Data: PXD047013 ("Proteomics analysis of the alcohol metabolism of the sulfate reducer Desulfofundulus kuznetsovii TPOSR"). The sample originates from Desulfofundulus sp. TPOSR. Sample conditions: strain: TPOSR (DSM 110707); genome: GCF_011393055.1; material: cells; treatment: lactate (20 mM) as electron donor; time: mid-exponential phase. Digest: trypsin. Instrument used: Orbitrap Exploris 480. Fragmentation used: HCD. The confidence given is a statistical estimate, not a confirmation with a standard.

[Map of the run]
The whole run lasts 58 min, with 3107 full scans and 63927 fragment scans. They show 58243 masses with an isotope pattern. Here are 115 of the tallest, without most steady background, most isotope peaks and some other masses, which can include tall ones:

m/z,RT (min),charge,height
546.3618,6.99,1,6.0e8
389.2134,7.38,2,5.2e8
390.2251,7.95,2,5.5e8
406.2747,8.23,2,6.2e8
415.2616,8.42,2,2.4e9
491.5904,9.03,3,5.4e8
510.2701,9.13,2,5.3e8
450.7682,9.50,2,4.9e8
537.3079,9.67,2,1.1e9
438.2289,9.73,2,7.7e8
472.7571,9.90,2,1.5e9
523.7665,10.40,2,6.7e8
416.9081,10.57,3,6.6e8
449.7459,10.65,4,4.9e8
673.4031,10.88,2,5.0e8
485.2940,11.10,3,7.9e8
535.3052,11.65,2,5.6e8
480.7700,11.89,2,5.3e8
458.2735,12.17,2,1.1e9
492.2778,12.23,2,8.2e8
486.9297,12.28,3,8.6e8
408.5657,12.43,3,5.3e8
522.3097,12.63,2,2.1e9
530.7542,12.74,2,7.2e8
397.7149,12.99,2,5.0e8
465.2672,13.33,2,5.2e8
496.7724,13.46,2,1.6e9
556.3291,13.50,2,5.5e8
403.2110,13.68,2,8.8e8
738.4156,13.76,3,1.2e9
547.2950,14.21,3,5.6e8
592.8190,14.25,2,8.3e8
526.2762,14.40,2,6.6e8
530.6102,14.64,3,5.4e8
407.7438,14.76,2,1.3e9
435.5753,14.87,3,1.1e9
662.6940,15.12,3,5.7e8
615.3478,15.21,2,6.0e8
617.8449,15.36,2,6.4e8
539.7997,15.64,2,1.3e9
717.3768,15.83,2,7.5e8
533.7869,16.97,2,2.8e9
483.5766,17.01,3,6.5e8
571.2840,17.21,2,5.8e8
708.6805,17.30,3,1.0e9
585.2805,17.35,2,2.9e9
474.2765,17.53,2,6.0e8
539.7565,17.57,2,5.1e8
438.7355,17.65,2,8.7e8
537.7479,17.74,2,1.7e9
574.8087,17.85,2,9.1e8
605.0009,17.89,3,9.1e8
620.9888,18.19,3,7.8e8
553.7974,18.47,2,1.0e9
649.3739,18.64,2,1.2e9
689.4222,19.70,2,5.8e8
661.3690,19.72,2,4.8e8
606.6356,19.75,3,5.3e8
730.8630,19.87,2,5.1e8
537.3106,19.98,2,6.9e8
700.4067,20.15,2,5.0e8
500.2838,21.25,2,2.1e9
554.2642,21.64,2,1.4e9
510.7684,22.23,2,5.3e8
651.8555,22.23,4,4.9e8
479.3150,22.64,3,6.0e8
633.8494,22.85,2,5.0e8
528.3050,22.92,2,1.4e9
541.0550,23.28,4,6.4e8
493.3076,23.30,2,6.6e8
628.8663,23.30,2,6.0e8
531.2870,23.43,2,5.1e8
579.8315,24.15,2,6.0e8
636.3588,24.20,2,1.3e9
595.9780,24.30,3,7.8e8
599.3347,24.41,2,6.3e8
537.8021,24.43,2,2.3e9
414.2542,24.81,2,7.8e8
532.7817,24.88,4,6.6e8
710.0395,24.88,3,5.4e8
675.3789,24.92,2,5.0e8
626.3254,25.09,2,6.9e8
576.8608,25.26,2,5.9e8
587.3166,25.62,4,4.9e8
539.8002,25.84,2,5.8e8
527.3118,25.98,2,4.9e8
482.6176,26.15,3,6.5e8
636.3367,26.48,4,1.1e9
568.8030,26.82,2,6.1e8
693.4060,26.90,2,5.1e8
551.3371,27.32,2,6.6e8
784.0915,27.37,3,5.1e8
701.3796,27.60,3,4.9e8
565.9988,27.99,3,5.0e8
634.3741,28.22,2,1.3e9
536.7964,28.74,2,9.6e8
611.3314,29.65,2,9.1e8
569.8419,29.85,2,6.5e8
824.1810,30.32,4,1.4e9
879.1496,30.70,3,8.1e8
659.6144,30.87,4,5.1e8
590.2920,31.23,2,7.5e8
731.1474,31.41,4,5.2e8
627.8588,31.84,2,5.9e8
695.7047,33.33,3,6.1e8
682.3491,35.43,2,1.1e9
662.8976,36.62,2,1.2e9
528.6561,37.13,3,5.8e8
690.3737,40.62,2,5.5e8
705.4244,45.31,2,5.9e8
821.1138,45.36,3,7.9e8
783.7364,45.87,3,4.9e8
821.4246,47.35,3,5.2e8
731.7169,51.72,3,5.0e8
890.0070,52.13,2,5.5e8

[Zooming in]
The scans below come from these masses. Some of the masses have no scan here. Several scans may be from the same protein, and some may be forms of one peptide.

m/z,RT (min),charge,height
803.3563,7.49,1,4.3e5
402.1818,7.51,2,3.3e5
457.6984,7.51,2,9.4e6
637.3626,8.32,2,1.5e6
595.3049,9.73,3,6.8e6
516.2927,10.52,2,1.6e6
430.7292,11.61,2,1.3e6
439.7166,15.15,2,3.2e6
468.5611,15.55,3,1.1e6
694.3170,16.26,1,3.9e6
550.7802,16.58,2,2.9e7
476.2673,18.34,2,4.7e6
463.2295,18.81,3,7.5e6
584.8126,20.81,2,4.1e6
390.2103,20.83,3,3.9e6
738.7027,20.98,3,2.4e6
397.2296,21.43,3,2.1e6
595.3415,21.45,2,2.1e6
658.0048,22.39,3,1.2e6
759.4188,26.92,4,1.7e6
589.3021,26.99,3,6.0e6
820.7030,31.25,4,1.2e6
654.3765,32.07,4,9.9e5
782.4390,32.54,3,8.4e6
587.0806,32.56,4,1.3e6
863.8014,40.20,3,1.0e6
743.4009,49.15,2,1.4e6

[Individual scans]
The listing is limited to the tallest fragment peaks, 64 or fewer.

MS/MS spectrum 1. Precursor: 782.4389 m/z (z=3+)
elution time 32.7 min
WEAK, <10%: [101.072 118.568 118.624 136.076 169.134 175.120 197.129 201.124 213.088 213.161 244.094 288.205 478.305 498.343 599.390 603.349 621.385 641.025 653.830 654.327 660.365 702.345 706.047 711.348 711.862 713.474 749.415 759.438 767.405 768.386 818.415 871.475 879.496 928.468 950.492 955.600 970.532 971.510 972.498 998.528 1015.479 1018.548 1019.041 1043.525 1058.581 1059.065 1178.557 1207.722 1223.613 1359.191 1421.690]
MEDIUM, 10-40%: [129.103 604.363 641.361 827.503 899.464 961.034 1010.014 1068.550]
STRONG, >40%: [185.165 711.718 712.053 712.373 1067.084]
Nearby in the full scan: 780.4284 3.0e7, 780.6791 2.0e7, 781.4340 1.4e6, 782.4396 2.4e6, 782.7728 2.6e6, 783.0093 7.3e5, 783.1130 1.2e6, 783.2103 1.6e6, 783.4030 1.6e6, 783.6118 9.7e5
Identified fragments:
* 136.076 = immonium Y
* 175.120 = y(1)
* 185.165 = a(2)
* 213.161 = b(2)
* 288.205 = y(2)
* 478.305 = y(8)(2+)
* 498.343 = y(4)
* 599.390 = y(5)
* 603.349 = y(10)(2+)
* 711.718 = y(18)(3+)
* 712.053 = y(18)(3+) M+1
* 749.415 = y(19)(3+)
* 827.503 = y(7)
* 879.496 = y(15)(2+)
* 955.600 = y(8)
* 961.034 = y(16)(2+)
* 1018.548 = y(17)(2+)
* 1019.041 = y(17)(2+) M+1
* 1067.084 = y(18)(2+)
Ranked matches:
  VIPDYPREGISYKDITPLLR: 99%
Source protein: Adenine phosphoribosyltransferase (apt, A0A1M6LXN9, Desulfofundulus thermosubterraneus)

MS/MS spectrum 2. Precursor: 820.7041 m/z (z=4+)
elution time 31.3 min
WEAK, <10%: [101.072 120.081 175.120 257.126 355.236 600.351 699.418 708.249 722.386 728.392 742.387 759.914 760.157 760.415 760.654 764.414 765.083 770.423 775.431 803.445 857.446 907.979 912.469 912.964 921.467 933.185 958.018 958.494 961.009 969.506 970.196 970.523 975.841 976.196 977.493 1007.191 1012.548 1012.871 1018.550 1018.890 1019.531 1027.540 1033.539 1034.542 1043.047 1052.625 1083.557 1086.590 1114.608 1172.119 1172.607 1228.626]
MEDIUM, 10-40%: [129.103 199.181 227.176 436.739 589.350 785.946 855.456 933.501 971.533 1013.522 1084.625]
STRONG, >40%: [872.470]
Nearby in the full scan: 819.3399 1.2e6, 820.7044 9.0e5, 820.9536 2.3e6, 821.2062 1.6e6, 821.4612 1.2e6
Identified fragments: nothing assigned
Ranked matches: no confident match

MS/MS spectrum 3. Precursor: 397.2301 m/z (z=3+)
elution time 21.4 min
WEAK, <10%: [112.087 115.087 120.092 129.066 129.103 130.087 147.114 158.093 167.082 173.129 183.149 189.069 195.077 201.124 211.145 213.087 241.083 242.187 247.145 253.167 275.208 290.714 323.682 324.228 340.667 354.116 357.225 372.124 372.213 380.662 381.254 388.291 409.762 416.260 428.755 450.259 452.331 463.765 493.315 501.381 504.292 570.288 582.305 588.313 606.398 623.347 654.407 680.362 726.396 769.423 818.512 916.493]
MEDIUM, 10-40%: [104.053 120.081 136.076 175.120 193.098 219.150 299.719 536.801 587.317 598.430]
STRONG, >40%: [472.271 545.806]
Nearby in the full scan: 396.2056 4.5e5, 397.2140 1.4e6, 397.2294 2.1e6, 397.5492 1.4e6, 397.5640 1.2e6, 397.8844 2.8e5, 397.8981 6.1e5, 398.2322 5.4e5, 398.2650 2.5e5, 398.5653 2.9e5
Identified fragments:
* 112.087 = immonium R-NH3
* 120.081 = immonium F
* 158.093 = y(1)-NH3
* 173.129 = internal-SL-CO
* 175.120 = y(1)
* 201.124 = internal-SL
* 219.150 = a(2)
* 247.145 = b(2)
* 357.225 = internal-SLR
* 372.213 = y(6)(2+)
* 428.755 = y(7)(2+)
* 472.271 = y(8)(2+)
* 504.292 = internal-FSLR
* 536.801 = y(9)-H2O(2+)
* 545.806 = y(9)(2+)
* 570.288 = y(5)-NH3
* 587.317 = y(5)
* 726.396 = y(6)-NH3
Ranked matches:
  VFSLRPVTDR: 99%
Source protein: Endonuclease MutS2 (mutS2, A0A1M6F579, Desulfofundulus thermosubterraneus)

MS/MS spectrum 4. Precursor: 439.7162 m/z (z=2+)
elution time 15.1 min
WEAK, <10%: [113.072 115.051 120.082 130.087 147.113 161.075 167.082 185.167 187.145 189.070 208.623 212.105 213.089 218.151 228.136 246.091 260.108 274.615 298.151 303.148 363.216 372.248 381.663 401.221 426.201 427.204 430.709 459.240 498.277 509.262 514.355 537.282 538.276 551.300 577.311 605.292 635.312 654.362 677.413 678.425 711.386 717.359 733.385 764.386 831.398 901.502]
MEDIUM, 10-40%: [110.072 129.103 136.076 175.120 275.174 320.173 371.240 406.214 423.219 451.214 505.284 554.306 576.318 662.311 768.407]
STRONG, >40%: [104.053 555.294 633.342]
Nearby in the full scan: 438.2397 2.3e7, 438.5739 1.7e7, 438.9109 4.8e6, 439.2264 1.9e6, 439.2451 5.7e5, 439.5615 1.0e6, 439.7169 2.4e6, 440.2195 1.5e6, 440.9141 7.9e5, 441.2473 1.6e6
Identified fragments:
* 104.053 = immonium M
* 115.051 = b(2)
* 129.103 = y(1)-H2O
* 130.087 = y(1)-NH3
* 147.113 = y(1)
* 218.151 = y(2)
* 228.136 = internal-GAV
* 246.091 = b(3)
* 260.108 = internal-MGA
* 275.174 = y(3)
* 406.214 = y(4)
* 430.709 = prec-H2O(2+)
* 505.284 = y(5)
* 576.318 = y(6)
* 633.342 = y(7)
* 764.386 = y(8)
Ranked matches:
  GGMGAVMGAK: 99%
Source protein: Aldehyde ferredoxin oxidoreductase (GFC01_00365, A0A6N7IMD1, Desulfofundulus thermobenzoicus)

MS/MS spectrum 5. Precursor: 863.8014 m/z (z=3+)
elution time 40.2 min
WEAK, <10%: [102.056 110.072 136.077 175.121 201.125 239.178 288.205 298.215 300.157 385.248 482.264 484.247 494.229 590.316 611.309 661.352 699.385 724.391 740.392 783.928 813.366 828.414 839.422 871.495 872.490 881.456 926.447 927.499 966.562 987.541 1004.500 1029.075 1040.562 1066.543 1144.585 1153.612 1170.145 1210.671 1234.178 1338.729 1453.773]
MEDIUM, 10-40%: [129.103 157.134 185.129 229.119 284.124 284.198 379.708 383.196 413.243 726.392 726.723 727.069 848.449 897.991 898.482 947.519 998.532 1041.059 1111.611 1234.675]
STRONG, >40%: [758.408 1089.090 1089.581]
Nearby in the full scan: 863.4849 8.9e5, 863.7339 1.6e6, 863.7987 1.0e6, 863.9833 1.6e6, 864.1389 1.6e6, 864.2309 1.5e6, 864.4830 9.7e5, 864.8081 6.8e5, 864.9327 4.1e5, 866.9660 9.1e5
Identified fragments:
* 102.056 = immonium E
* 157.134 = a(2)
* 175.121 = y(1)
* 185.129 = b(2)
* 284.124 = internal-EPG
* 284.198 = b(3)
* 288.205 = y(2)
* 300.157 = internal-AVE
* 383.196 = internal-VEPG
* 385.248 = a(4)
* 413.243 = b(4)
* 482.264 = internal-PGEVV
* 611.309 = internal-PGEVVE
* 661.352 = y(12)-NH3(2+)
* 699.385 = y(6)
* 783.928 = y(14)(2+)
* 828.414 = y(7)
* 848.449 = y(15)(2+)
* 897.991 = y(16)(2+)
* 927.499 = y(8)
* 947.519 = y(17)(2+)
* 998.532 = y(9)
* 1040.562 = y(19)(2+)
* 1041.059 = y(19)(2+) M+1
* 1089.090 = y(20)(2+)
* 1111.611 = y(10)
* 1144.585 = y(21)-H2O(2+)
* 1153.612 = y(21)(2+)
* 1210.671 = y(11)
* 1338.729 = y(12)
* 1453.773 = y(13)
Ranked matches:
  LAVEPGEVVEIDQVLAVEKD(-h2o)GELR: 50%
  LAVEPGEVVEIDQVLAVEKDGE(-h2o)LR: 35%
Too few site-determining ions to place the modification firmly.
Source protein: Large ribosomal subunit protein bL21 (rplU, A0A1M6FIA6, Desulfofundulus thermosubterraneus)

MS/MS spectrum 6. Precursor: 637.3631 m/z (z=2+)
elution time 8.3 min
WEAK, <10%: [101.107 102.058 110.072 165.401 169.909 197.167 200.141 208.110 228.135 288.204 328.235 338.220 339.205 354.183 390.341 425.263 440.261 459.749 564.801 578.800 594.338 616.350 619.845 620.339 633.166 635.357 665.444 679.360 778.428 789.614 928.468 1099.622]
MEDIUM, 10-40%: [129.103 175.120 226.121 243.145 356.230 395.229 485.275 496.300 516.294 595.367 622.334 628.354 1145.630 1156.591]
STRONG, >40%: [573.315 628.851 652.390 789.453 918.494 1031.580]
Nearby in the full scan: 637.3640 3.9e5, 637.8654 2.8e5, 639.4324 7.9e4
Identified fragments:
* 101.107 = a(1)
* 110.072 = immonium H
* 175.120 = y(1)
* 200.141 = internal-NI-CO
* 226.121 = b(2)-NH3
* 228.135 = internal-NI
* 243.145 = b(2)
* 288.204 = y(2)
* 328.235 = a(3)
* 338.220 = b(3)-H2O
* 339.205 = b(3)-NH3
* 356.230 = b(3)
* 395.229 = y(7)(2+)
* 425.263 = y(3)
* 459.749 = y(8)(2+)
* 485.275 = b(4)
* 496.300 = y(4)
* 516.294 = y(9)(2+)
* 564.801 = y(10)-NH3(2+)
* 573.315 = y(10)(2+)
* 594.338 = a(5)
* 595.367 = y(5)
* 622.334 = b(5)
* 628.354 = prec-H2O(2+)
* 628.851 = prec-NH3(2+)
* 635.357 = y(6)-NH3
* 652.390 = y(6)
* 679.360 = b(6)
* 778.428 = b(7)
* 789.453 = y(7)
* 918.494 = y(8)
* 1031.580 = y(9)
* 1145.630 = y(10)
Ranked matches:
  KNIEHGVAHIR: 99%
Source protein: a variant or close relative of Small ribosomal subunit protein uS11 (rpsK, A0A6N7IMV1, Desulfofundulus thermobenzoicus)

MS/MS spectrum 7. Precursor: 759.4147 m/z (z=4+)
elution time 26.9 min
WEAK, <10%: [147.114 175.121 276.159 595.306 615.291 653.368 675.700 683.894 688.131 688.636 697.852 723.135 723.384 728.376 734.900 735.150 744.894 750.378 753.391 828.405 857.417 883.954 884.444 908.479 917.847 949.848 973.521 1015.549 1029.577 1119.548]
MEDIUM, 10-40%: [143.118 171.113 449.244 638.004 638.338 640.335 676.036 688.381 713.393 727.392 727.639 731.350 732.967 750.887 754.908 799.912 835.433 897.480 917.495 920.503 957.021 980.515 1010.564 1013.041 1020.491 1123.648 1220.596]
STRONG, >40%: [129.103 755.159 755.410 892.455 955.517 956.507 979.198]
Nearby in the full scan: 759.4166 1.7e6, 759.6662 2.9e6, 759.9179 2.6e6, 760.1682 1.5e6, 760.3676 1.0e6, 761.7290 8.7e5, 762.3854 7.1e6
Identified fragments:
* 129.103 = y(1)-H2O
* 143.118 = a(2)
* 147.114 = y(1)
* 171.113 = b(2)
* 276.159 = y(2)
* 449.244 = b(8)(2+)
* 595.306 = y(15)(3+)
* 638.004 = y(16)(3+)
* 638.338 = b(6)-NH3
* 675.700 = y(17)(3+)
* 676.036 = y(17)(3+) M+1
* 688.131 = y(23)(4+)
* 688.381 = y(23)(4+) M+1
* 688.636 = y(23)(4+) M+2
* 713.393 = y(18)(3+)
* 750.378 = y(12)(2+)
* 754.908 = prec-H2O(4+)
* 755.159 = prec-NH3(4+)
* 755.410 = prec-NH3(4+) M+1
* 799.912 = y(13)(2+)
* 835.433 = y(14)(2+)
* 883.954 = y(15)-NH3(2+)
* 892.455 = y(15)(2+)
* 897.480 = b(8)
* 920.503 = b(24)(3+)
* 955.517 = y(24)(3+)
* 956.507 = y(16)(2+)
* 979.198 = y(25)(3+)
* 1010.564 = b(9)
* 1013.041 = y(17)(2+)
* 1123.648 = b(10)
Ranked matches:
  VADNVRIEILKNAVAQVRPREEEEEK: 90%
Source protein: Preprotein translocase subunit YajC (SAMN02745219_01929, A0A1M6H7J4, Desulfofundulus thermosubterraneus)

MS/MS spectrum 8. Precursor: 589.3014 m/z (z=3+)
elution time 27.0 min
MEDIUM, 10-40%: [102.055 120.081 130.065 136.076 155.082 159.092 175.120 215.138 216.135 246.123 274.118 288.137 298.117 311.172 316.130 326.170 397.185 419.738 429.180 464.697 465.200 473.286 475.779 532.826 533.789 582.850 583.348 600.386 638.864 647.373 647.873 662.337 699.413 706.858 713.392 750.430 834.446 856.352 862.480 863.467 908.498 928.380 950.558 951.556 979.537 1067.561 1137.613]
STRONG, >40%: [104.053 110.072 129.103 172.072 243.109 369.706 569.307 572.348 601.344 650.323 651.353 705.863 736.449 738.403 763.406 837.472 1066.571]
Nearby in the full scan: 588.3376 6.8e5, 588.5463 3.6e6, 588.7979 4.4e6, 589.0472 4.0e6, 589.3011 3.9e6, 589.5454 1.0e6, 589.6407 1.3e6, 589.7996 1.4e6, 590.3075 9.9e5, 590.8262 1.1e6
Identified fragments:
* 120.081 = immonium F
* 159.092 = immonium W
* 172.072 = b(2)
* 175.120 = y(1)
* 243.109 = b(3)
* 533.789 = y(11)(2+)
* 569.307 = y(12)(2+)
* 705.863 = y(14)(2+)
* 750.430 = y(7)
* 834.446 = y(8)-NH3
* 908.498 = y(9)
* 979.537 = y(10)
* 1066.571 = y(11)
* 1137.613 = y(12)
Ranked matches:
  GNAISWASAGTVGFKGSR: 90%
Source protein: Small ribosomal subunit protein uS11 (rpsK, A0A6N7IMV1, Desulfofundulus thermobenzoicus)

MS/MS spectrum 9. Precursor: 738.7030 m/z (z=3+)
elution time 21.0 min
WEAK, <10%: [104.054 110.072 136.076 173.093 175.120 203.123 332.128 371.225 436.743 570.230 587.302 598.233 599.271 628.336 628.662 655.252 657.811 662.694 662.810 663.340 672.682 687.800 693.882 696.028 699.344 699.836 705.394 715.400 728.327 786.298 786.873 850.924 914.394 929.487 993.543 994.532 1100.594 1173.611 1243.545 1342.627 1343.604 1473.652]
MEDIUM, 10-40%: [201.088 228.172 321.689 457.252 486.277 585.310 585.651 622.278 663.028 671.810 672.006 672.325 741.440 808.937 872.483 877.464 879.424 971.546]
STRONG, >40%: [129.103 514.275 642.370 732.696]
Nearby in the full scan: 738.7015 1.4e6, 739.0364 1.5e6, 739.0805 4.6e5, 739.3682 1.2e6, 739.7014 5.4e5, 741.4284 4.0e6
Identified fragments:
* 104.054 = immonium M
* 110.072 = immonium H
* 173.093 = a(2)
* 175.120 = y(1)
* 201.088 = b(2)
* 228.172 = internal-VK
* 321.689 = y(7)(2+)
* 332.128 = b(3)
* 371.225 = y(8)(2+)
* 436.743 = y(9)(2+)
* 457.252 = y(5)
* 486.277 = y(10)(2+)
* 514.275 = y(6)
* 598.233 = b(5)
* 622.278 = b(11)(2+)
* 642.370 = y(7)
* 655.252 = b(6)
* 662.810 = b(12)-H2O(2+)
* 671.810 = b(12)(2+)
* 672.006 = y(19)(3+)
* 728.327 = b(13)-H2O(2+)
* 732.696 = prec-H2O(3+)
* 741.440 = y(8)
* 786.298 = b(7)
* 786.873 = b(14)(2+)
* 808.937 = y(16)(2+)
* 850.924 = b(15)(2+)
* 872.483 = y(9)
* 877.464 = y(17)(2+)
* 879.424 = b(16)(2+)
* 914.394 = b(8)
* 971.546 = y(10)
* 1100.594 = y(11)
* 1243.545 = b(11)
* 1342.627 = b(12)
* 1473.652 = b(13)
Ranked matches:
  EAMEHGMKTVEVMVKGPGAGR: 99%
Source protein: Small ribosomal subunit protein uS11 (rpsK, A0A6N7IMV1, Desulfofundulus thermobenzoicus)

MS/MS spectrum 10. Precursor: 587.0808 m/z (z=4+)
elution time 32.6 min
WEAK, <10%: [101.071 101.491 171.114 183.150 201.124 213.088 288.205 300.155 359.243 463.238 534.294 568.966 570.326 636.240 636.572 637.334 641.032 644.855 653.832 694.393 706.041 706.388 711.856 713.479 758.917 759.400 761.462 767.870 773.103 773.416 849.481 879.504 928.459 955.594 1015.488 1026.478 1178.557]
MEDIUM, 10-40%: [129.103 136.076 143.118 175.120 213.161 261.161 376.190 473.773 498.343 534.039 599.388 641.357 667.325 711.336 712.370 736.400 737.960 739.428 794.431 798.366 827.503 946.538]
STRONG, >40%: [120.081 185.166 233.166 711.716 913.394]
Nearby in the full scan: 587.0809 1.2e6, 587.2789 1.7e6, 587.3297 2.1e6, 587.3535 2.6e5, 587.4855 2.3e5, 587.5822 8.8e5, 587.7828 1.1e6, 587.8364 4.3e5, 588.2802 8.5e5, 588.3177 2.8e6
Same neutral mass as scan 1, in a different charge state and at about the same time. Recurring here: scan 1's y(1), y(2), y(4), y(5), y(7), y(8), y(15)(2+) and y(18)(3+).
Identified fragments:
* 136.076 = immonium Y
* 175.120 = y(1)
* 185.166 = a(2)
* 213.161 = b(2)
* 288.205 = y(2)
* 300.155 = internal-EGI
* 498.343 = y(4)
* 534.039 = y(18)(4+)
* 534.294 = y(18)(4+) M+1
* 599.388 = y(5)
* 641.032 = y(16)(3+)
* 711.716 = y(18)(3+)
* 827.503 = y(7)
* 879.504 = y(15)(2+)
* 955.594 = y(8)
Ranked matches:
  VIPDYPREGISYKDITPLLR: 90%
Source protein: Adenine phosphoribosyltransferase (apt, A0A1M6LXN9, Desulfofundulus thermosubterraneus)
Probable second peptide in the scan: FIDMGFNAMK/2 at m/z 587.28, with b(2) 261.161, b(3) 376.190, y(4) 463.238, y(6) 667.325, y(7) 798.366, y(8) 913.394, y(9) 1026.478

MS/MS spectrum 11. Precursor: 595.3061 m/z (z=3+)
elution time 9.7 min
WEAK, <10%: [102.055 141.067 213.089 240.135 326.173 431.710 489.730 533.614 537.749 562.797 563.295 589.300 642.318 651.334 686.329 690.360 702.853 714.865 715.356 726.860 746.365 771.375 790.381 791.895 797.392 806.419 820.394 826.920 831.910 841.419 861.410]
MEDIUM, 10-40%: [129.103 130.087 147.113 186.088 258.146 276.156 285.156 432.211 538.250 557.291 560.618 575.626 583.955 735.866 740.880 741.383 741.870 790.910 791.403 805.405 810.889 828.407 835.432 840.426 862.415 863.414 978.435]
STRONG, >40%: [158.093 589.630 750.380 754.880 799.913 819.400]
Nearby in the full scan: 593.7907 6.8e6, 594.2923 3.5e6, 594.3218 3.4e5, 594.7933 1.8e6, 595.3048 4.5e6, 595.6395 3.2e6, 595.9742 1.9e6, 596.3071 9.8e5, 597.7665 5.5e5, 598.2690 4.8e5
Relative to scan 7, the neutral mass is about 1250.73 Da lighter. Recurring here: that scan's y(1), y(2), y(12)(2+), y(13)(2+) and y(14)(2+).
Identified fragments:
* 102.055 = immonium E
* 129.103 = y(1)-H2O
* 130.087 = y(1)-NH3
* 147.113 = y(1)
* 158.093 = a(2)
* 186.088 = b(2)
* 258.146 = y(2)-H2O
* 276.156 = y(2)
* 285.156 = b(3)
* 533.614 = y(13)(3+)
* 557.291 = y(14)(3+)
* 589.300 = prec-H2O(3+)
* 589.630 = prec-NH3(3+)
* 642.318 = y(10)-NH3(2+)
* 690.360 = b(12)(2+)
* 714.865 = y(11)(2+)
* 741.870 = y(12)-NH3(2+)
* 746.365 = b(13)-NH3(2+)
* 750.380 = y(12)(2+)
* 754.880 = b(13)(2+)
* 790.910 = y(13)-H2O(2+)
* 791.403 = y(13)-NH3(2+)
* 799.913 = y(13)(2+)
* 810.889 = b(14)-NH3(2+)
* 819.400 = b(14)(2+)
* 826.920 = y(14)-NH3(2+)
* 835.432 = y(14)(2+)
Ranked matches:
  NAVAQVRPREEEEEK: 99%
Source protein: Preprotein translocase subunit YajC (SAMN02745219_01929, A0A1M6H7J4, Desulfofundulus thermosubterraneus)

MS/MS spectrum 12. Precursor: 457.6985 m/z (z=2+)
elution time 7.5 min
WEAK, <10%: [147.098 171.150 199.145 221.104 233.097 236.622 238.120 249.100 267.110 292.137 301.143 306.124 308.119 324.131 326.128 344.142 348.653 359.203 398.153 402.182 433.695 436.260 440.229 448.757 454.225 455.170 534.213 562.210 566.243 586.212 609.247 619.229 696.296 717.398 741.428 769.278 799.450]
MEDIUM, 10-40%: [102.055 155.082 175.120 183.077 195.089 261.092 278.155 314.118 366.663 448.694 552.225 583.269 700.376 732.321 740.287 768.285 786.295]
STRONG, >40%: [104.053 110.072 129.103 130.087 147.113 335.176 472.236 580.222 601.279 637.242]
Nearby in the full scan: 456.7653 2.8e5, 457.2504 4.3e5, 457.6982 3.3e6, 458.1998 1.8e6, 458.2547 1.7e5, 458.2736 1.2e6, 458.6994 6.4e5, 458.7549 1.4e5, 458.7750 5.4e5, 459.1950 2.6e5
Identified fragments:
* 102.055 = immonium E
* 104.053 = immonium M
* 110.072 = immonium H
* 129.103 = y(1)-H2O
* 130.087 = y(1)-NH3
* 147.113 = y(1)
* 155.082 = a(2)
* 183.077 = b(2)
* 195.089 = internal-HG
* 233.097 = internal-ME-CO
* 236.622 = y(4)(2+)
* 249.100 = internal-EH-H2O
* 261.092 = internal-ME
* 267.110 = internal-EH
* 278.155 = y(2)
* 292.137 = y(5)-H2O(2+)
* 301.143 = y(5)(2+)
* 306.124 = internal-EHG-H2O
* 314.118 = b(3)
* 324.131 = internal-EHG
* 326.128 = internal-HGM
* 335.176 = y(3)
* 366.663 = y(6)(2+)
* 398.153 = internal-MEH
* 402.182 = y(7)(2+)
* 448.694 = prec-H2O(2+)
* 454.225 = y(4)-H2O
* 455.170 = internal-MEHG
* 472.236 = y(4)
* 552.225 = a(5)
* 562.210 = b(5)-H2O
* 580.222 = b(5)
* 583.269 = y(5)-H2O
* 601.279 = y(5)
* 609.247 = a(6)
* 619.229 = b(6)-H2O
* 637.242 = b(6)
* 732.321 = y(6)
* 740.287 = a(7)
* 768.285 = b(7)
Ranked matches:
  (pyro)-EAMEHGMK: 90%
Source protein: Small ribosomal subunit protein uS11 (rpsK, A0A6N7IMV1, Desulfofundulus thermobenzoicus)

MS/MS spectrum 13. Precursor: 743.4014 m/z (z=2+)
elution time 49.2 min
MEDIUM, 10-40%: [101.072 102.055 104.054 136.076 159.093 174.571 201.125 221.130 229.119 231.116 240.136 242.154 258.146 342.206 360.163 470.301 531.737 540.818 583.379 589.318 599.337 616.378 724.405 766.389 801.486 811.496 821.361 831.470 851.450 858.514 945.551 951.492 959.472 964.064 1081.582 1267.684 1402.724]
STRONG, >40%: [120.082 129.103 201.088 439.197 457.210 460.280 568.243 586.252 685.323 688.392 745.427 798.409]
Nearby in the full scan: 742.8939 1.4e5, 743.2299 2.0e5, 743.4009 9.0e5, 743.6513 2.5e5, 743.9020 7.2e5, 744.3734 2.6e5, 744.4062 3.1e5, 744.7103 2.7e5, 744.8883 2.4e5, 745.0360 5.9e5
Identified fragments:
* 101.072 = immonium Q
* 102.055 = immonium E
* 120.082 = immonium F
* 201.088 = y(2)-H2O
* 201.125 = internal-EV-CO
* 229.119 = internal-EV
* 240.136 = internal-EK-H2O
* 258.146 = internal-EK
* 342.206 = internal-EVI
* 439.197 = b(4)-H2O
* 457.210 = b(4)
* 460.280 = y(4)
* 470.301 = internal-IVEK
* 568.243 = b(5)-H2O
* 586.252 = b(5)
* 589.318 = y(5)
* 685.323 = b(6)
* 688.392 = y(6)
* 798.409 = b(7)
* 801.486 = y(7)
* 1267.684 = b(11)
Ranked matches:
  (pyro)-QPFTEVIVEKIEA: 99%
Source protein: Large ribosomal subunit protein bL21 (rplU, A0A1M6FIA6, Desulfofundulus thermosubterraneus)

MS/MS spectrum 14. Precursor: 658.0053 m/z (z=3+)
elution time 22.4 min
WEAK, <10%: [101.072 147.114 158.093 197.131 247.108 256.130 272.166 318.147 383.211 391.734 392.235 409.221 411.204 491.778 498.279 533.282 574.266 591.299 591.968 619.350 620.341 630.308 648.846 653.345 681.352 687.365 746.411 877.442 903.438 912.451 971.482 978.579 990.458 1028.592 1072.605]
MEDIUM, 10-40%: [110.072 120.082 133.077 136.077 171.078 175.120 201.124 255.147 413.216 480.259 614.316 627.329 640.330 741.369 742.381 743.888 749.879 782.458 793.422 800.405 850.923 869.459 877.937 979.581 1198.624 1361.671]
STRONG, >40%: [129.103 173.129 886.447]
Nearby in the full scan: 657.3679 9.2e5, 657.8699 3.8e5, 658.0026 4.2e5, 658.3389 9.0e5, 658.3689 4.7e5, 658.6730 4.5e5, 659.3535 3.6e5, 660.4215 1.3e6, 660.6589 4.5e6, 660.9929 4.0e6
Identified fragments:
* 110.072 = immonium H
* 120.082 = immonium F
* 136.077 = immonium Y
* 158.093 = y(1)-NH3
* 173.129 = a(2)
* 175.120 = y(1)
* 201.124 = b(2)
* 272.166 = b(3)
* 409.221 = y(3)
* 411.204 = internal-ATTH
* 480.259 = y(4)
* 491.778 = y(8)(2+)
* 591.299 = y(10)-NH3(2+)
* 627.329 = y(5)
* 681.352 = y(11)(2+)
* 741.369 = y(6)
* 749.879 = y(12)(2+)
* 800.405 = y(13)(2+)
* 850.923 = y(14)(2+)
* 869.459 = y(7)
* 877.442 = y(15)-H2O(2+)
* 877.937 = y(15)-NH3(2+)
* 886.447 = y(15)(2+)
* 990.458 = b(9)
* 1198.624 = y(10)
* 1361.671 = y(11)
Ranked matches:
  TVATTHYSELKNFAYAR: 99%
Source protein: Endonuclease MutS2 (mutS2, A0A1M6F579, Desulfofundulus thermosubterraneus)

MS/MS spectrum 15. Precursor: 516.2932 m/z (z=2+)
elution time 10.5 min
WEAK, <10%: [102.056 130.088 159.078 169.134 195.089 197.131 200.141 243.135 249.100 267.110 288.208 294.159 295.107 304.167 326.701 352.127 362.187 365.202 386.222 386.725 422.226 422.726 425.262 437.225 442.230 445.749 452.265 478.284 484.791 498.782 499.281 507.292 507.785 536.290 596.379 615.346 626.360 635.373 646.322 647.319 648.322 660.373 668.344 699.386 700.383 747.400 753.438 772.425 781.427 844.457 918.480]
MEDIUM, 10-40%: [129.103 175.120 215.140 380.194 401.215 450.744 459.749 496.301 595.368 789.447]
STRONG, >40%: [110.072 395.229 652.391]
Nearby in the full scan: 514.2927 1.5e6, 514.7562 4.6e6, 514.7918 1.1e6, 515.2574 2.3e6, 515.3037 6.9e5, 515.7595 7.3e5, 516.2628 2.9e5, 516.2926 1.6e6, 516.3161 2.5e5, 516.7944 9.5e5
Relative to scan 6, the neutral mass is about 242.14 Da lighter. The peaks in common include that scan's y(3), y(4), y(5), y(6), y(7), y(7)(2+), y(8) and y(8)(2+). Moved by the same mass: scan 6's b(4) to 243.135 (b(2) here), b(5) to 380.194 (b(3) here), b(7) to 536.290 (b(5) here).
Identified fragments:
* 102.056 = immonium E
* 110.072 = immonium H
* 175.120 = y(1)
* 195.089 = internal-HG
* 215.140 = a(2)
* 243.135 = b(2)
* 249.100 = internal-EH-H2O
* 267.110 = internal-EH
* 288.208 = y(2)
* 294.159 = internal-HGV
* 304.167 = b(6)(2+)
* 326.701 = y(6)(2+)
* 362.187 = b(3)-H2O
* 380.194 = b(3)
* 395.229 = y(7)(2+)
* 425.262 = y(3)
* 450.744 = y(8)-H2O(2+)
* 459.749 = y(8)(2+)
* 496.301 = y(4)
* 507.292 = prec-H2O(2+)
* 507.785 = prec-NH3(2+)
* 536.290 = b(5)
* 595.368 = y(5)
* 635.373 = y(6)-NH3
* 652.391 = y(6)
* 772.425 = y(7)-NH3
* 789.447 = y(7)
* 918.480 = y(8)
Ranked matches:
  IEHGVAHIR: 99%
Source protein: a variant or close relative of Small ribosomal subunit protein uS11 (rpsK, A0A6N7IMV1, Desulfofundulus thermobenzoicus)

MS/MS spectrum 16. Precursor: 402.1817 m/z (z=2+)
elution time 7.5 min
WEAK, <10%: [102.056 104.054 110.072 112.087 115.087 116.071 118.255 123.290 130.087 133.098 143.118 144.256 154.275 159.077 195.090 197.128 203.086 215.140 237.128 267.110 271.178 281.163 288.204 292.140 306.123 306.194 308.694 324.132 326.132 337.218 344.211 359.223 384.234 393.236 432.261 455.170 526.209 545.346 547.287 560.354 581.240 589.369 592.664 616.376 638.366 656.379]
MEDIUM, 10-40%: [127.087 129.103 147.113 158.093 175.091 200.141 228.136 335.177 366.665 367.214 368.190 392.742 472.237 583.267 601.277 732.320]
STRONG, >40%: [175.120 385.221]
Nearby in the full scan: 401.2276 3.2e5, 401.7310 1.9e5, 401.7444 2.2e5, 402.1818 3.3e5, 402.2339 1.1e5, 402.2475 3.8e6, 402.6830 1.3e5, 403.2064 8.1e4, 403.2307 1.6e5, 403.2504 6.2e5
Relative to scan 12, this peptide measures about 111.03 Da lighter. The two peak together, so the shorter may have broken off the longer in the ion source. Shared peaks include scan 12's y(1), y(3), y(4), y(5), y(6) and y(6)(2+). Moved by the same mass: scan 12's b(3) to 203.086 (b(2) here), b(6) to 526.209 (b(5) here).
Identified fragments:
* 102.056 = immonium E
* 104.054 = immonium M
* 110.072 = immonium H
* 129.103 = y(1)-H2O
* 130.087 = y(1)-NH3
* 147.113 = y(1)
* 175.091 = a(2)
* 203.086 = b(2)
* 292.140 = y(5)-H2O(2+)
* 306.123 = internal-EHG-H2O
* 324.132 = internal-EHG
* 326.132 = internal-HGM
* 335.177 = y(3)
* 366.665 = y(6)(2+)
* 455.170 = internal-MEHG
* 472.237 = y(4)
* 526.209 = b(5)
* 583.267 = y(5)-H2O
* 601.277 = y(5)
* 732.320 = y(6)
Ranked matches:
  AMEHGMK: 99%
Source protein: Small ribosomal subunit protein uS11 (rpsK, A0A6N7IMV1, Desulfofundulus thermobenzoicus)

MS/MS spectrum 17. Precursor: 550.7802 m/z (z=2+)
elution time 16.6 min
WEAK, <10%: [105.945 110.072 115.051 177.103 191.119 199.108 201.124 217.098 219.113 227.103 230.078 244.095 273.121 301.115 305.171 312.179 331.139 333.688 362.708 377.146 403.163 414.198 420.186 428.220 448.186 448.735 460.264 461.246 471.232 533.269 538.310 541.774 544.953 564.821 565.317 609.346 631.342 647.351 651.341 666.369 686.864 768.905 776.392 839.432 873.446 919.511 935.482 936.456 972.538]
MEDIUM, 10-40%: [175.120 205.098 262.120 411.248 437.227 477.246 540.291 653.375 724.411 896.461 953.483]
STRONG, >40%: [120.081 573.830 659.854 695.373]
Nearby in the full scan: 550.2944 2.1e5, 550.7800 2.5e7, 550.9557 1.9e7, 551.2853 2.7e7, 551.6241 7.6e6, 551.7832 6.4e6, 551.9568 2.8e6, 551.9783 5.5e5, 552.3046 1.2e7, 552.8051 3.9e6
Identified fragments:
* 110.072 = immonium H
* 115.051 = internal-GG
* 120.081 = immonium F
* 175.120 = y(1)
* 177.103 = a(2)
* 205.098 = b(2)
* 230.078 = internal-GGD
* 244.095 = internal-GDA
* 262.120 = b(3)
* 301.115 = internal-GGDA
* 312.179 = y(2)
* 362.708 = y(6)(2+)
* 377.146 = b(4)
* 411.248 = y(3)
* 420.186 = a(5)
* 448.186 = b(5)
* 448.735 = y(8)(2+)
* 477.246 = y(9)(2+)
* 540.291 = y(4)
* 541.774 = prec-H2O(2+)
* 653.375 = y(5)
* 724.411 = y(6)
* 839.432 = y(7)
* 896.461 = y(8)
* 936.456 = y(9)-NH3
* 953.483 = y(9)
Ranked matches:
  FGGDALEVHR: 99%
Source protein: Adenine phosphoribosyltransferase (apt, A0A1M6LXN9, Desulfofundulus thermosubterraneus)

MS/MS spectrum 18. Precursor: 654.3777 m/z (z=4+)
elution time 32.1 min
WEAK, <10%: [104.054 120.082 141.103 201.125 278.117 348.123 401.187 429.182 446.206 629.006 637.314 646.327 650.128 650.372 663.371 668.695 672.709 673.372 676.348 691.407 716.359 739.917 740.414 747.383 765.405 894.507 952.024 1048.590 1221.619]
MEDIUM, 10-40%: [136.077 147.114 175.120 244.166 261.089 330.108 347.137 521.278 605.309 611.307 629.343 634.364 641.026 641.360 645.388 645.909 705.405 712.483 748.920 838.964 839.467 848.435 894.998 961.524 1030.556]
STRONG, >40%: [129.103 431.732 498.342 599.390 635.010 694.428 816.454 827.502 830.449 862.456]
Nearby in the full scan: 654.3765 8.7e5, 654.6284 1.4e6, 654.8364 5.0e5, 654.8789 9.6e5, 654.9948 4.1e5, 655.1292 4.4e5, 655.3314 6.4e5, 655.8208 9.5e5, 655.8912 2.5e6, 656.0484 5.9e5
Against scan 1, the neutral mass is about 269.19 Da heavier. Recurring here: scan 1's y(1), y(4), y(5) and y(7).
Identified fragments:
* 136.077 = immonium Y
* 175.120 = y(1)
* 201.125 = internal-IS
* 498.342 = y(4)
* 599.390 = y(5)
* 635.010 = b(16)(3+)
* 641.026 = y(16)(3+)
* 641.360 = y(16)(3+) M+1
* 650.128 = prec-NH3(4+)
* 672.709 = b(17)(3+)
* 694.428 = b(6)
* 705.405 = b(12)(2+)
* 712.483 = y(6)
* 739.917 = b(13)-H2O(2+)
* 740.414 = b(13)-NH3(2+)
* 748.920 = b(13)(2+)
* 827.502 = y(7)
* 830.449 = b(14)(2+)
* 894.507 = b(15)(2+)
* 952.024 = b(16)(2+)
Ranked matches:
  IRVIPDYPREGISYKDITPLLR: 90%
Source protein: Adenine phosphoribosyltransferase (apt, A0A1M6LXN9, Desulfofundulus thermosubterraneus)

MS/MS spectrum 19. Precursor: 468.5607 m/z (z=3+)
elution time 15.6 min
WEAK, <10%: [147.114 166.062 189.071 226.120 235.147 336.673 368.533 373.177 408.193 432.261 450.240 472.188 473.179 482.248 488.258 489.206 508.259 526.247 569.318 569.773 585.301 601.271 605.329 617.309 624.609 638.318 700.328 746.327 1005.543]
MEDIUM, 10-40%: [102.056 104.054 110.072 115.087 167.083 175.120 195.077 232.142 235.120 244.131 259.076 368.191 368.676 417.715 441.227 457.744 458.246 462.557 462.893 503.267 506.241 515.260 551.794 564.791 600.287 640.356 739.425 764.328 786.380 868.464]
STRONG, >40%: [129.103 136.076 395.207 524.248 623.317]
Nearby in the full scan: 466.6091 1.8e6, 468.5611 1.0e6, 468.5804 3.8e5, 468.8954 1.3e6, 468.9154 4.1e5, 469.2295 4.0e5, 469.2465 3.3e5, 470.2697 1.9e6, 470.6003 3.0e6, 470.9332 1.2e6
Identified fragments:
* 102.056 = immonium E
* 104.054 = immonium M
* 136.076 = immonium Y
* 175.120 = y(1)
* 232.142 = y(2)
* 244.131 = internal-DK
* 259.076 = b(2)-NH3
* 395.207 = y(3)
* 457.744 = y(7)(2+)
* 458.246 = y(7)(2+) M+1
* 462.557 = prec-H2O(3+)
* 462.893 = prec-H2O(3+) M+1
* 472.188 = b(4)-H2O
* 506.241 = y(4)-H2O
* 515.260 = y(8)(2+)
* 524.248 = y(4)
* 564.791 = y(9)(2+)
* 600.287 = b(5)-H2O
* 601.271 = b(5)-NH3
* 623.317 = y(5)
* 764.328 = b(6)-NH3
* 786.380 = y(6)
Ranked matches:
  QM(ox)VDKYVEYGR: 99%
Source protein: DUF2680 domain-containing protein (GFC01_02765, A0A6N7IMM3, Desulfofundulus thermobenzoicus)

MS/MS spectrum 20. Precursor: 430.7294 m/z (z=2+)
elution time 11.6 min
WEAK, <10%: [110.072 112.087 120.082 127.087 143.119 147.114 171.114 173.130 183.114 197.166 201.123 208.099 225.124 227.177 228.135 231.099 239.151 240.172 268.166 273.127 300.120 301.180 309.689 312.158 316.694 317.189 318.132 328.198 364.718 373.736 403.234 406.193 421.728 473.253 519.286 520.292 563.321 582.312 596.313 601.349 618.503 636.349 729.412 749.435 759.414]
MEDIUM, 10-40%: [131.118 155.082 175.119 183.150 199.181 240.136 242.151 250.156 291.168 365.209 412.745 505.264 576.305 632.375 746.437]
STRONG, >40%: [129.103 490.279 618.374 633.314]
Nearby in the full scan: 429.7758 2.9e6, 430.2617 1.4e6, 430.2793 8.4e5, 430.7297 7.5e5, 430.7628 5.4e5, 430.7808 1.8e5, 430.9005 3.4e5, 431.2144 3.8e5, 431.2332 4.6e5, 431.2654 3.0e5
Identified fragments: nothing assigned
Ranked matches: not identified

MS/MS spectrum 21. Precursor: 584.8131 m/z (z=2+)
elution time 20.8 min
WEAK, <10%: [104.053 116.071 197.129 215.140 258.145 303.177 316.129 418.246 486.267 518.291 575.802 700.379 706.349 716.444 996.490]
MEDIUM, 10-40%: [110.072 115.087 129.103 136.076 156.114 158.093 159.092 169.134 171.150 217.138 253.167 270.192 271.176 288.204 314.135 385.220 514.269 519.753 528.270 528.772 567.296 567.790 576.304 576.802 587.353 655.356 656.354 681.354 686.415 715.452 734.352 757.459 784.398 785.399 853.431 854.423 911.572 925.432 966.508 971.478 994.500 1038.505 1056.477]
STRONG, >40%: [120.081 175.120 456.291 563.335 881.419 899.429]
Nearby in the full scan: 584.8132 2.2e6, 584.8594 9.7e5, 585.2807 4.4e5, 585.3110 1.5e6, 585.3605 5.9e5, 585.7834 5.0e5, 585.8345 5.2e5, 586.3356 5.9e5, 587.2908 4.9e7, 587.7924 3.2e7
Identified fragments:
* 120.081 = immonium F
* 136.076 = immonium Y
* 158.093 = y(1)-NH3
* 175.120 = y(1)
* 253.167 = b(2)-NH3
* 270.192 = b(2)
* 271.176 = y(2)-NH3
* 288.204 = y(2)
* 385.220 = b(3)
* 418.246 = y(3)-NH3
* 486.267 = a(4)
* 514.269 = b(4)
* 519.753 = y(8)-NH3(2+)
* 528.270 = y(8)(2+)
* 528.772 = y(8)(2+) M+1
* 575.802 = prec-H2O(2+)
* 576.304 = prec-NH3(2+)
* 576.802 = prec-NH3(2+) M+1
* 655.356 = y(5)
* 706.349 = a(6)
* 734.352 = b(6)
* 784.398 = y(6)
* 881.419 = b(7)
* 899.429 = y(7)
* 966.508 = a(8)
* 994.500 = b(8)
* 1038.505 = y(8)-NH3
Ranked matches:
  LRDQ(deam)GYFIR: 99%
Source protein: Aldehyde ferredoxin oxidoreductase (GFC01_00365, A0A6N7IMD1, Desulfofundulus thermobenzoicus)

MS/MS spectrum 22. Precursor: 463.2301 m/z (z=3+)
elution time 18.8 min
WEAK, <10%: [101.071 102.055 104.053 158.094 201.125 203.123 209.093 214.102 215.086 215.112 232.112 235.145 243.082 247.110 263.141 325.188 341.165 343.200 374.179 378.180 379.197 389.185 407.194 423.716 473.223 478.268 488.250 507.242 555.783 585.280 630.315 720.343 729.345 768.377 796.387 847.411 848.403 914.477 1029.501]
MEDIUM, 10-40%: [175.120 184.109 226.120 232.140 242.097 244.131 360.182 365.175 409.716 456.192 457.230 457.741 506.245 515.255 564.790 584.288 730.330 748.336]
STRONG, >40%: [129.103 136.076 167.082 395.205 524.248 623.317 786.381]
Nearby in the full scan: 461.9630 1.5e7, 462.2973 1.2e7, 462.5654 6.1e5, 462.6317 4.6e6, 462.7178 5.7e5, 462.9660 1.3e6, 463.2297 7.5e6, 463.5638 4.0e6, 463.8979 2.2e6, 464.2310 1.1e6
Compared with scan 19, this peptide measures about 15.99 Da lighter. Shared peaks include that scan's y(2), y(3), y(4), y(5), y(6), y(7)(2+), y(8)(2+) and y(9)(2+).
Identified fragments:
* 101.071 = a(1)
* 102.055 = immonium E
* 104.053 = immonium M
* 136.076 = immonium Y
* 158.094 = y(1)-NH3
* 175.120 = y(1)
* 215.112 = y(2)-NH3
* 232.112 = a(2)
* 232.140 = y(2)
* 235.145 = internal-YV-CO
* 242.097 = b(2)-H2O
* 243.082 = b(2)-NH3
* 244.131 = internal-DK
* 263.141 = internal-YV
* 341.165 = b(3)-H2O
* 343.200 = internal-VDK
* 374.179 = b(6)-H2O(2+)
* 378.180 = y(3)-NH3
* 395.205 = y(3)
* 407.194 = internal-DKY
* 423.716 = b(7)-H2O(2+)
* 456.192 = b(4)-H2O
* 457.230 = prec-H2O(3+)
* 457.741 = y(7)(2+)
* 515.255 = y(8)(2+)
* 524.248 = y(4)
* 555.783 = y(9)-H2O(2+)
* 564.790 = y(9)(2+)
* 584.288 = b(5)-H2O
* 623.317 = y(5)
* 630.315 = y(10)(2+)
* 748.336 = b(6)-NH3
* 768.377 = y(6)-H2O
* 786.381 = y(6)
* 847.411 = b(7)-NH3
* 914.477 = y(7)
* 1029.501 = y(8)
Ranked matches:
  QMVDKYVEYGR: 99%
Source protein: DUF2680 domain-containing protein (GFC01_02765, A0A6N7IMM3, Desulfofundulus thermobenzoicus)

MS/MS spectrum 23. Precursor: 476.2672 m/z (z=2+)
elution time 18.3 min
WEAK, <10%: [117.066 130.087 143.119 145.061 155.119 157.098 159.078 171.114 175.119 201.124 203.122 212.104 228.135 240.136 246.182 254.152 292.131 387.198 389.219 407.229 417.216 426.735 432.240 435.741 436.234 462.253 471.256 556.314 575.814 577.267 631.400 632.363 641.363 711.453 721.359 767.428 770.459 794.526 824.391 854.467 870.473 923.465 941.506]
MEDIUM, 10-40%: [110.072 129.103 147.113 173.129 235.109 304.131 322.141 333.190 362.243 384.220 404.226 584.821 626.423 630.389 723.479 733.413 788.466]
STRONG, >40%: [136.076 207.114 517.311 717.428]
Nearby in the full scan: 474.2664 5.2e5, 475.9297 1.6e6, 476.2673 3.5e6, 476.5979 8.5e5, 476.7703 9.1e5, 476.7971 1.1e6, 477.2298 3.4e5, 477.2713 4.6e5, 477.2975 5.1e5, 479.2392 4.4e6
Identified fragments:
* 136.076 = immonium Y
* 159.078 = internal-AS
* 173.129 = internal-SI-CO
* 175.119 = y(1)
* 201.124 = internal-SI
* 207.114 = a(2)
* 235.109 = b(2)
* 304.131 = b(3)-H2O
* 322.141 = b(3)
* 333.190 = y(3)
* 387.198 = y(4)-NH3
* 404.226 = y(4)
* 417.216 = b(4)-H2O
* 517.311 = y(5)
* 717.428 = y(7)
* 770.459 = y(8)-H2O
* 788.466 = y(8)
Ranked matches:
  YASIIAGTR: 99%
Source protein: Aldehyde ferredoxin oxidoreductase (GFC01_00365, A0A6N7IMD1, Desulfofundulus thermobenzoicus)
Probable second peptide in the scan: GSLGGLAHTTGEVVK/3 at m/z 475.93, with b(2) 145.061, y(1) 147.113, y(2) 246.182, b(7) 556.314, y(6) 632.363, y(7) 733.413, y(8) 870.473, y(9) 941.506

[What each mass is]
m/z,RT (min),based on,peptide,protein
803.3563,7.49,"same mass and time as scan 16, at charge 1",AMEHGMK,rpsK
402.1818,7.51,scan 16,AMEHGMK,rpsK
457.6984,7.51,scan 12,(pyro)-EAMEHGMK,rpsK
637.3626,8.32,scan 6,KNIEHGVAHIR,a variant or close relative of rpsK
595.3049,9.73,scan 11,NAVAQVRPREEEEEK,Preprotein translocase subunit YajC (A0A1M6H7J4)
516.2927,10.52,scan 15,IEHGVAHIR,a variant or close relative of rpsK
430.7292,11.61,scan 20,unknown,-
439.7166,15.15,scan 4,GGMGAVMGAK,Aldehyde ferredoxin oxidoreductase (A0A6N7IMD1)
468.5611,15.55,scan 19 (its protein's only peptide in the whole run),QM(ox)VDKYVEYGR,DUF2680 domain-containing protein (A0A6N7IMM3) (rests on one peptide)
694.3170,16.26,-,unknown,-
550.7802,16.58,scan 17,FGGDALEVHR,apt
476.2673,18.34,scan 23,YASIIAGTR,Aldehyde ferredoxin oxidoreductase (A0A6N7IMD1)
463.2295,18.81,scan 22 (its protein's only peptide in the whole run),QMVDKYVEYGR,DUF2680 domain-containing protein (A0A6N7IMM3) (rests on one peptide)
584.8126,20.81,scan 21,LRDQ(deam)GYFIR,Aldehyde ferredoxin oxidoreductase (A0A6N7IMD1)
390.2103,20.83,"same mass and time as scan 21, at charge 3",LRDQ(deam)GYFIR,Aldehyde ferredoxin oxidoreductase (A0A6N7IMD1)
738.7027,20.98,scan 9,EAMEHGMKTVEVMVKGPGAGR,rpsK
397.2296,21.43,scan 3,VFSLRPVTDR,mutS2
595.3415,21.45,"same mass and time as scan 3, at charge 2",VFSLRPVTDR,mutS2
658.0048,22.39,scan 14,TVATTHYSELKNFAYAR,mutS2
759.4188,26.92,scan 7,VADNVRIEILKNAVAQVRPREEEEEK,Preprotein translocase subunit YajC (A0A1M6H7J4)
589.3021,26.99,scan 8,GNAISWASAGTVGFKGSR,rpsK
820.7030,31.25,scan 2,unknown,-
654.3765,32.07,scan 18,IRVIPDYPREGISYKDITPLLR,apt
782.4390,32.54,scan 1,VIPDYPREGISYKDITPLLR,apt
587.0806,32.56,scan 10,VIPDYPREGISYKDITPLLR,apt
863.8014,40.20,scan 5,LAVEPGEVVEIDQVLAVEKD(-h2o)GELR (site uncertain),rplU
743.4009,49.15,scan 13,(pyro)-QPFTEVIVEKIEA,rplU

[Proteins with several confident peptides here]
- Scans 1, 10, 17 and 18: 3 peptides of Adenine phosphoribosyltransferase (apt, A0A1M6LXN9, Desulfofundulus thermosubterraneus). These scans cover residues 7-28 and 96-105 of its 172 residues.
- Scans 3 and 14: 2 peptides of Endonuclease MutS2 (mutS2, A0A1M6F579, Desulfofundulus thermosubterraneus). These scans cover residues 89-98 and 498-514 of its 843 residues.
- Scans 4, 21 and 23: 3 peptides of Aldehyde ferredoxin oxidoreductase (GFC01_00365, A0A6N7IMD1, Desulfofundulus thermobenzoicus). These scans cover residues 176-184, 189-198 and 279-287 of its 610 residues.
- Scans 5 and 13: 2 peptides of Large ribosomal subunit protein bL21 (rplU, A0A1M6FIA6, Desulfofundulus thermosubterraneus). These scans cover residues 25-48 and 91-103 of its 103 residues.
- Scans 6, 8, 9, 12, 15 and 16: 6 peptides of Small ribosomal subunit protein uS11 (rpsK, A0A6N7IMV1, Desulfofundulus thermobenzoicus) or of its close relatives.
- Scans 7 and 11: 2 peptides of Preprotein translocase subunit YajC (SAMN02745219_01929, A0A1M6H7J4, Desulfofundulus thermosubterraneus). These scans cover residues 68-93 of its 95 residues.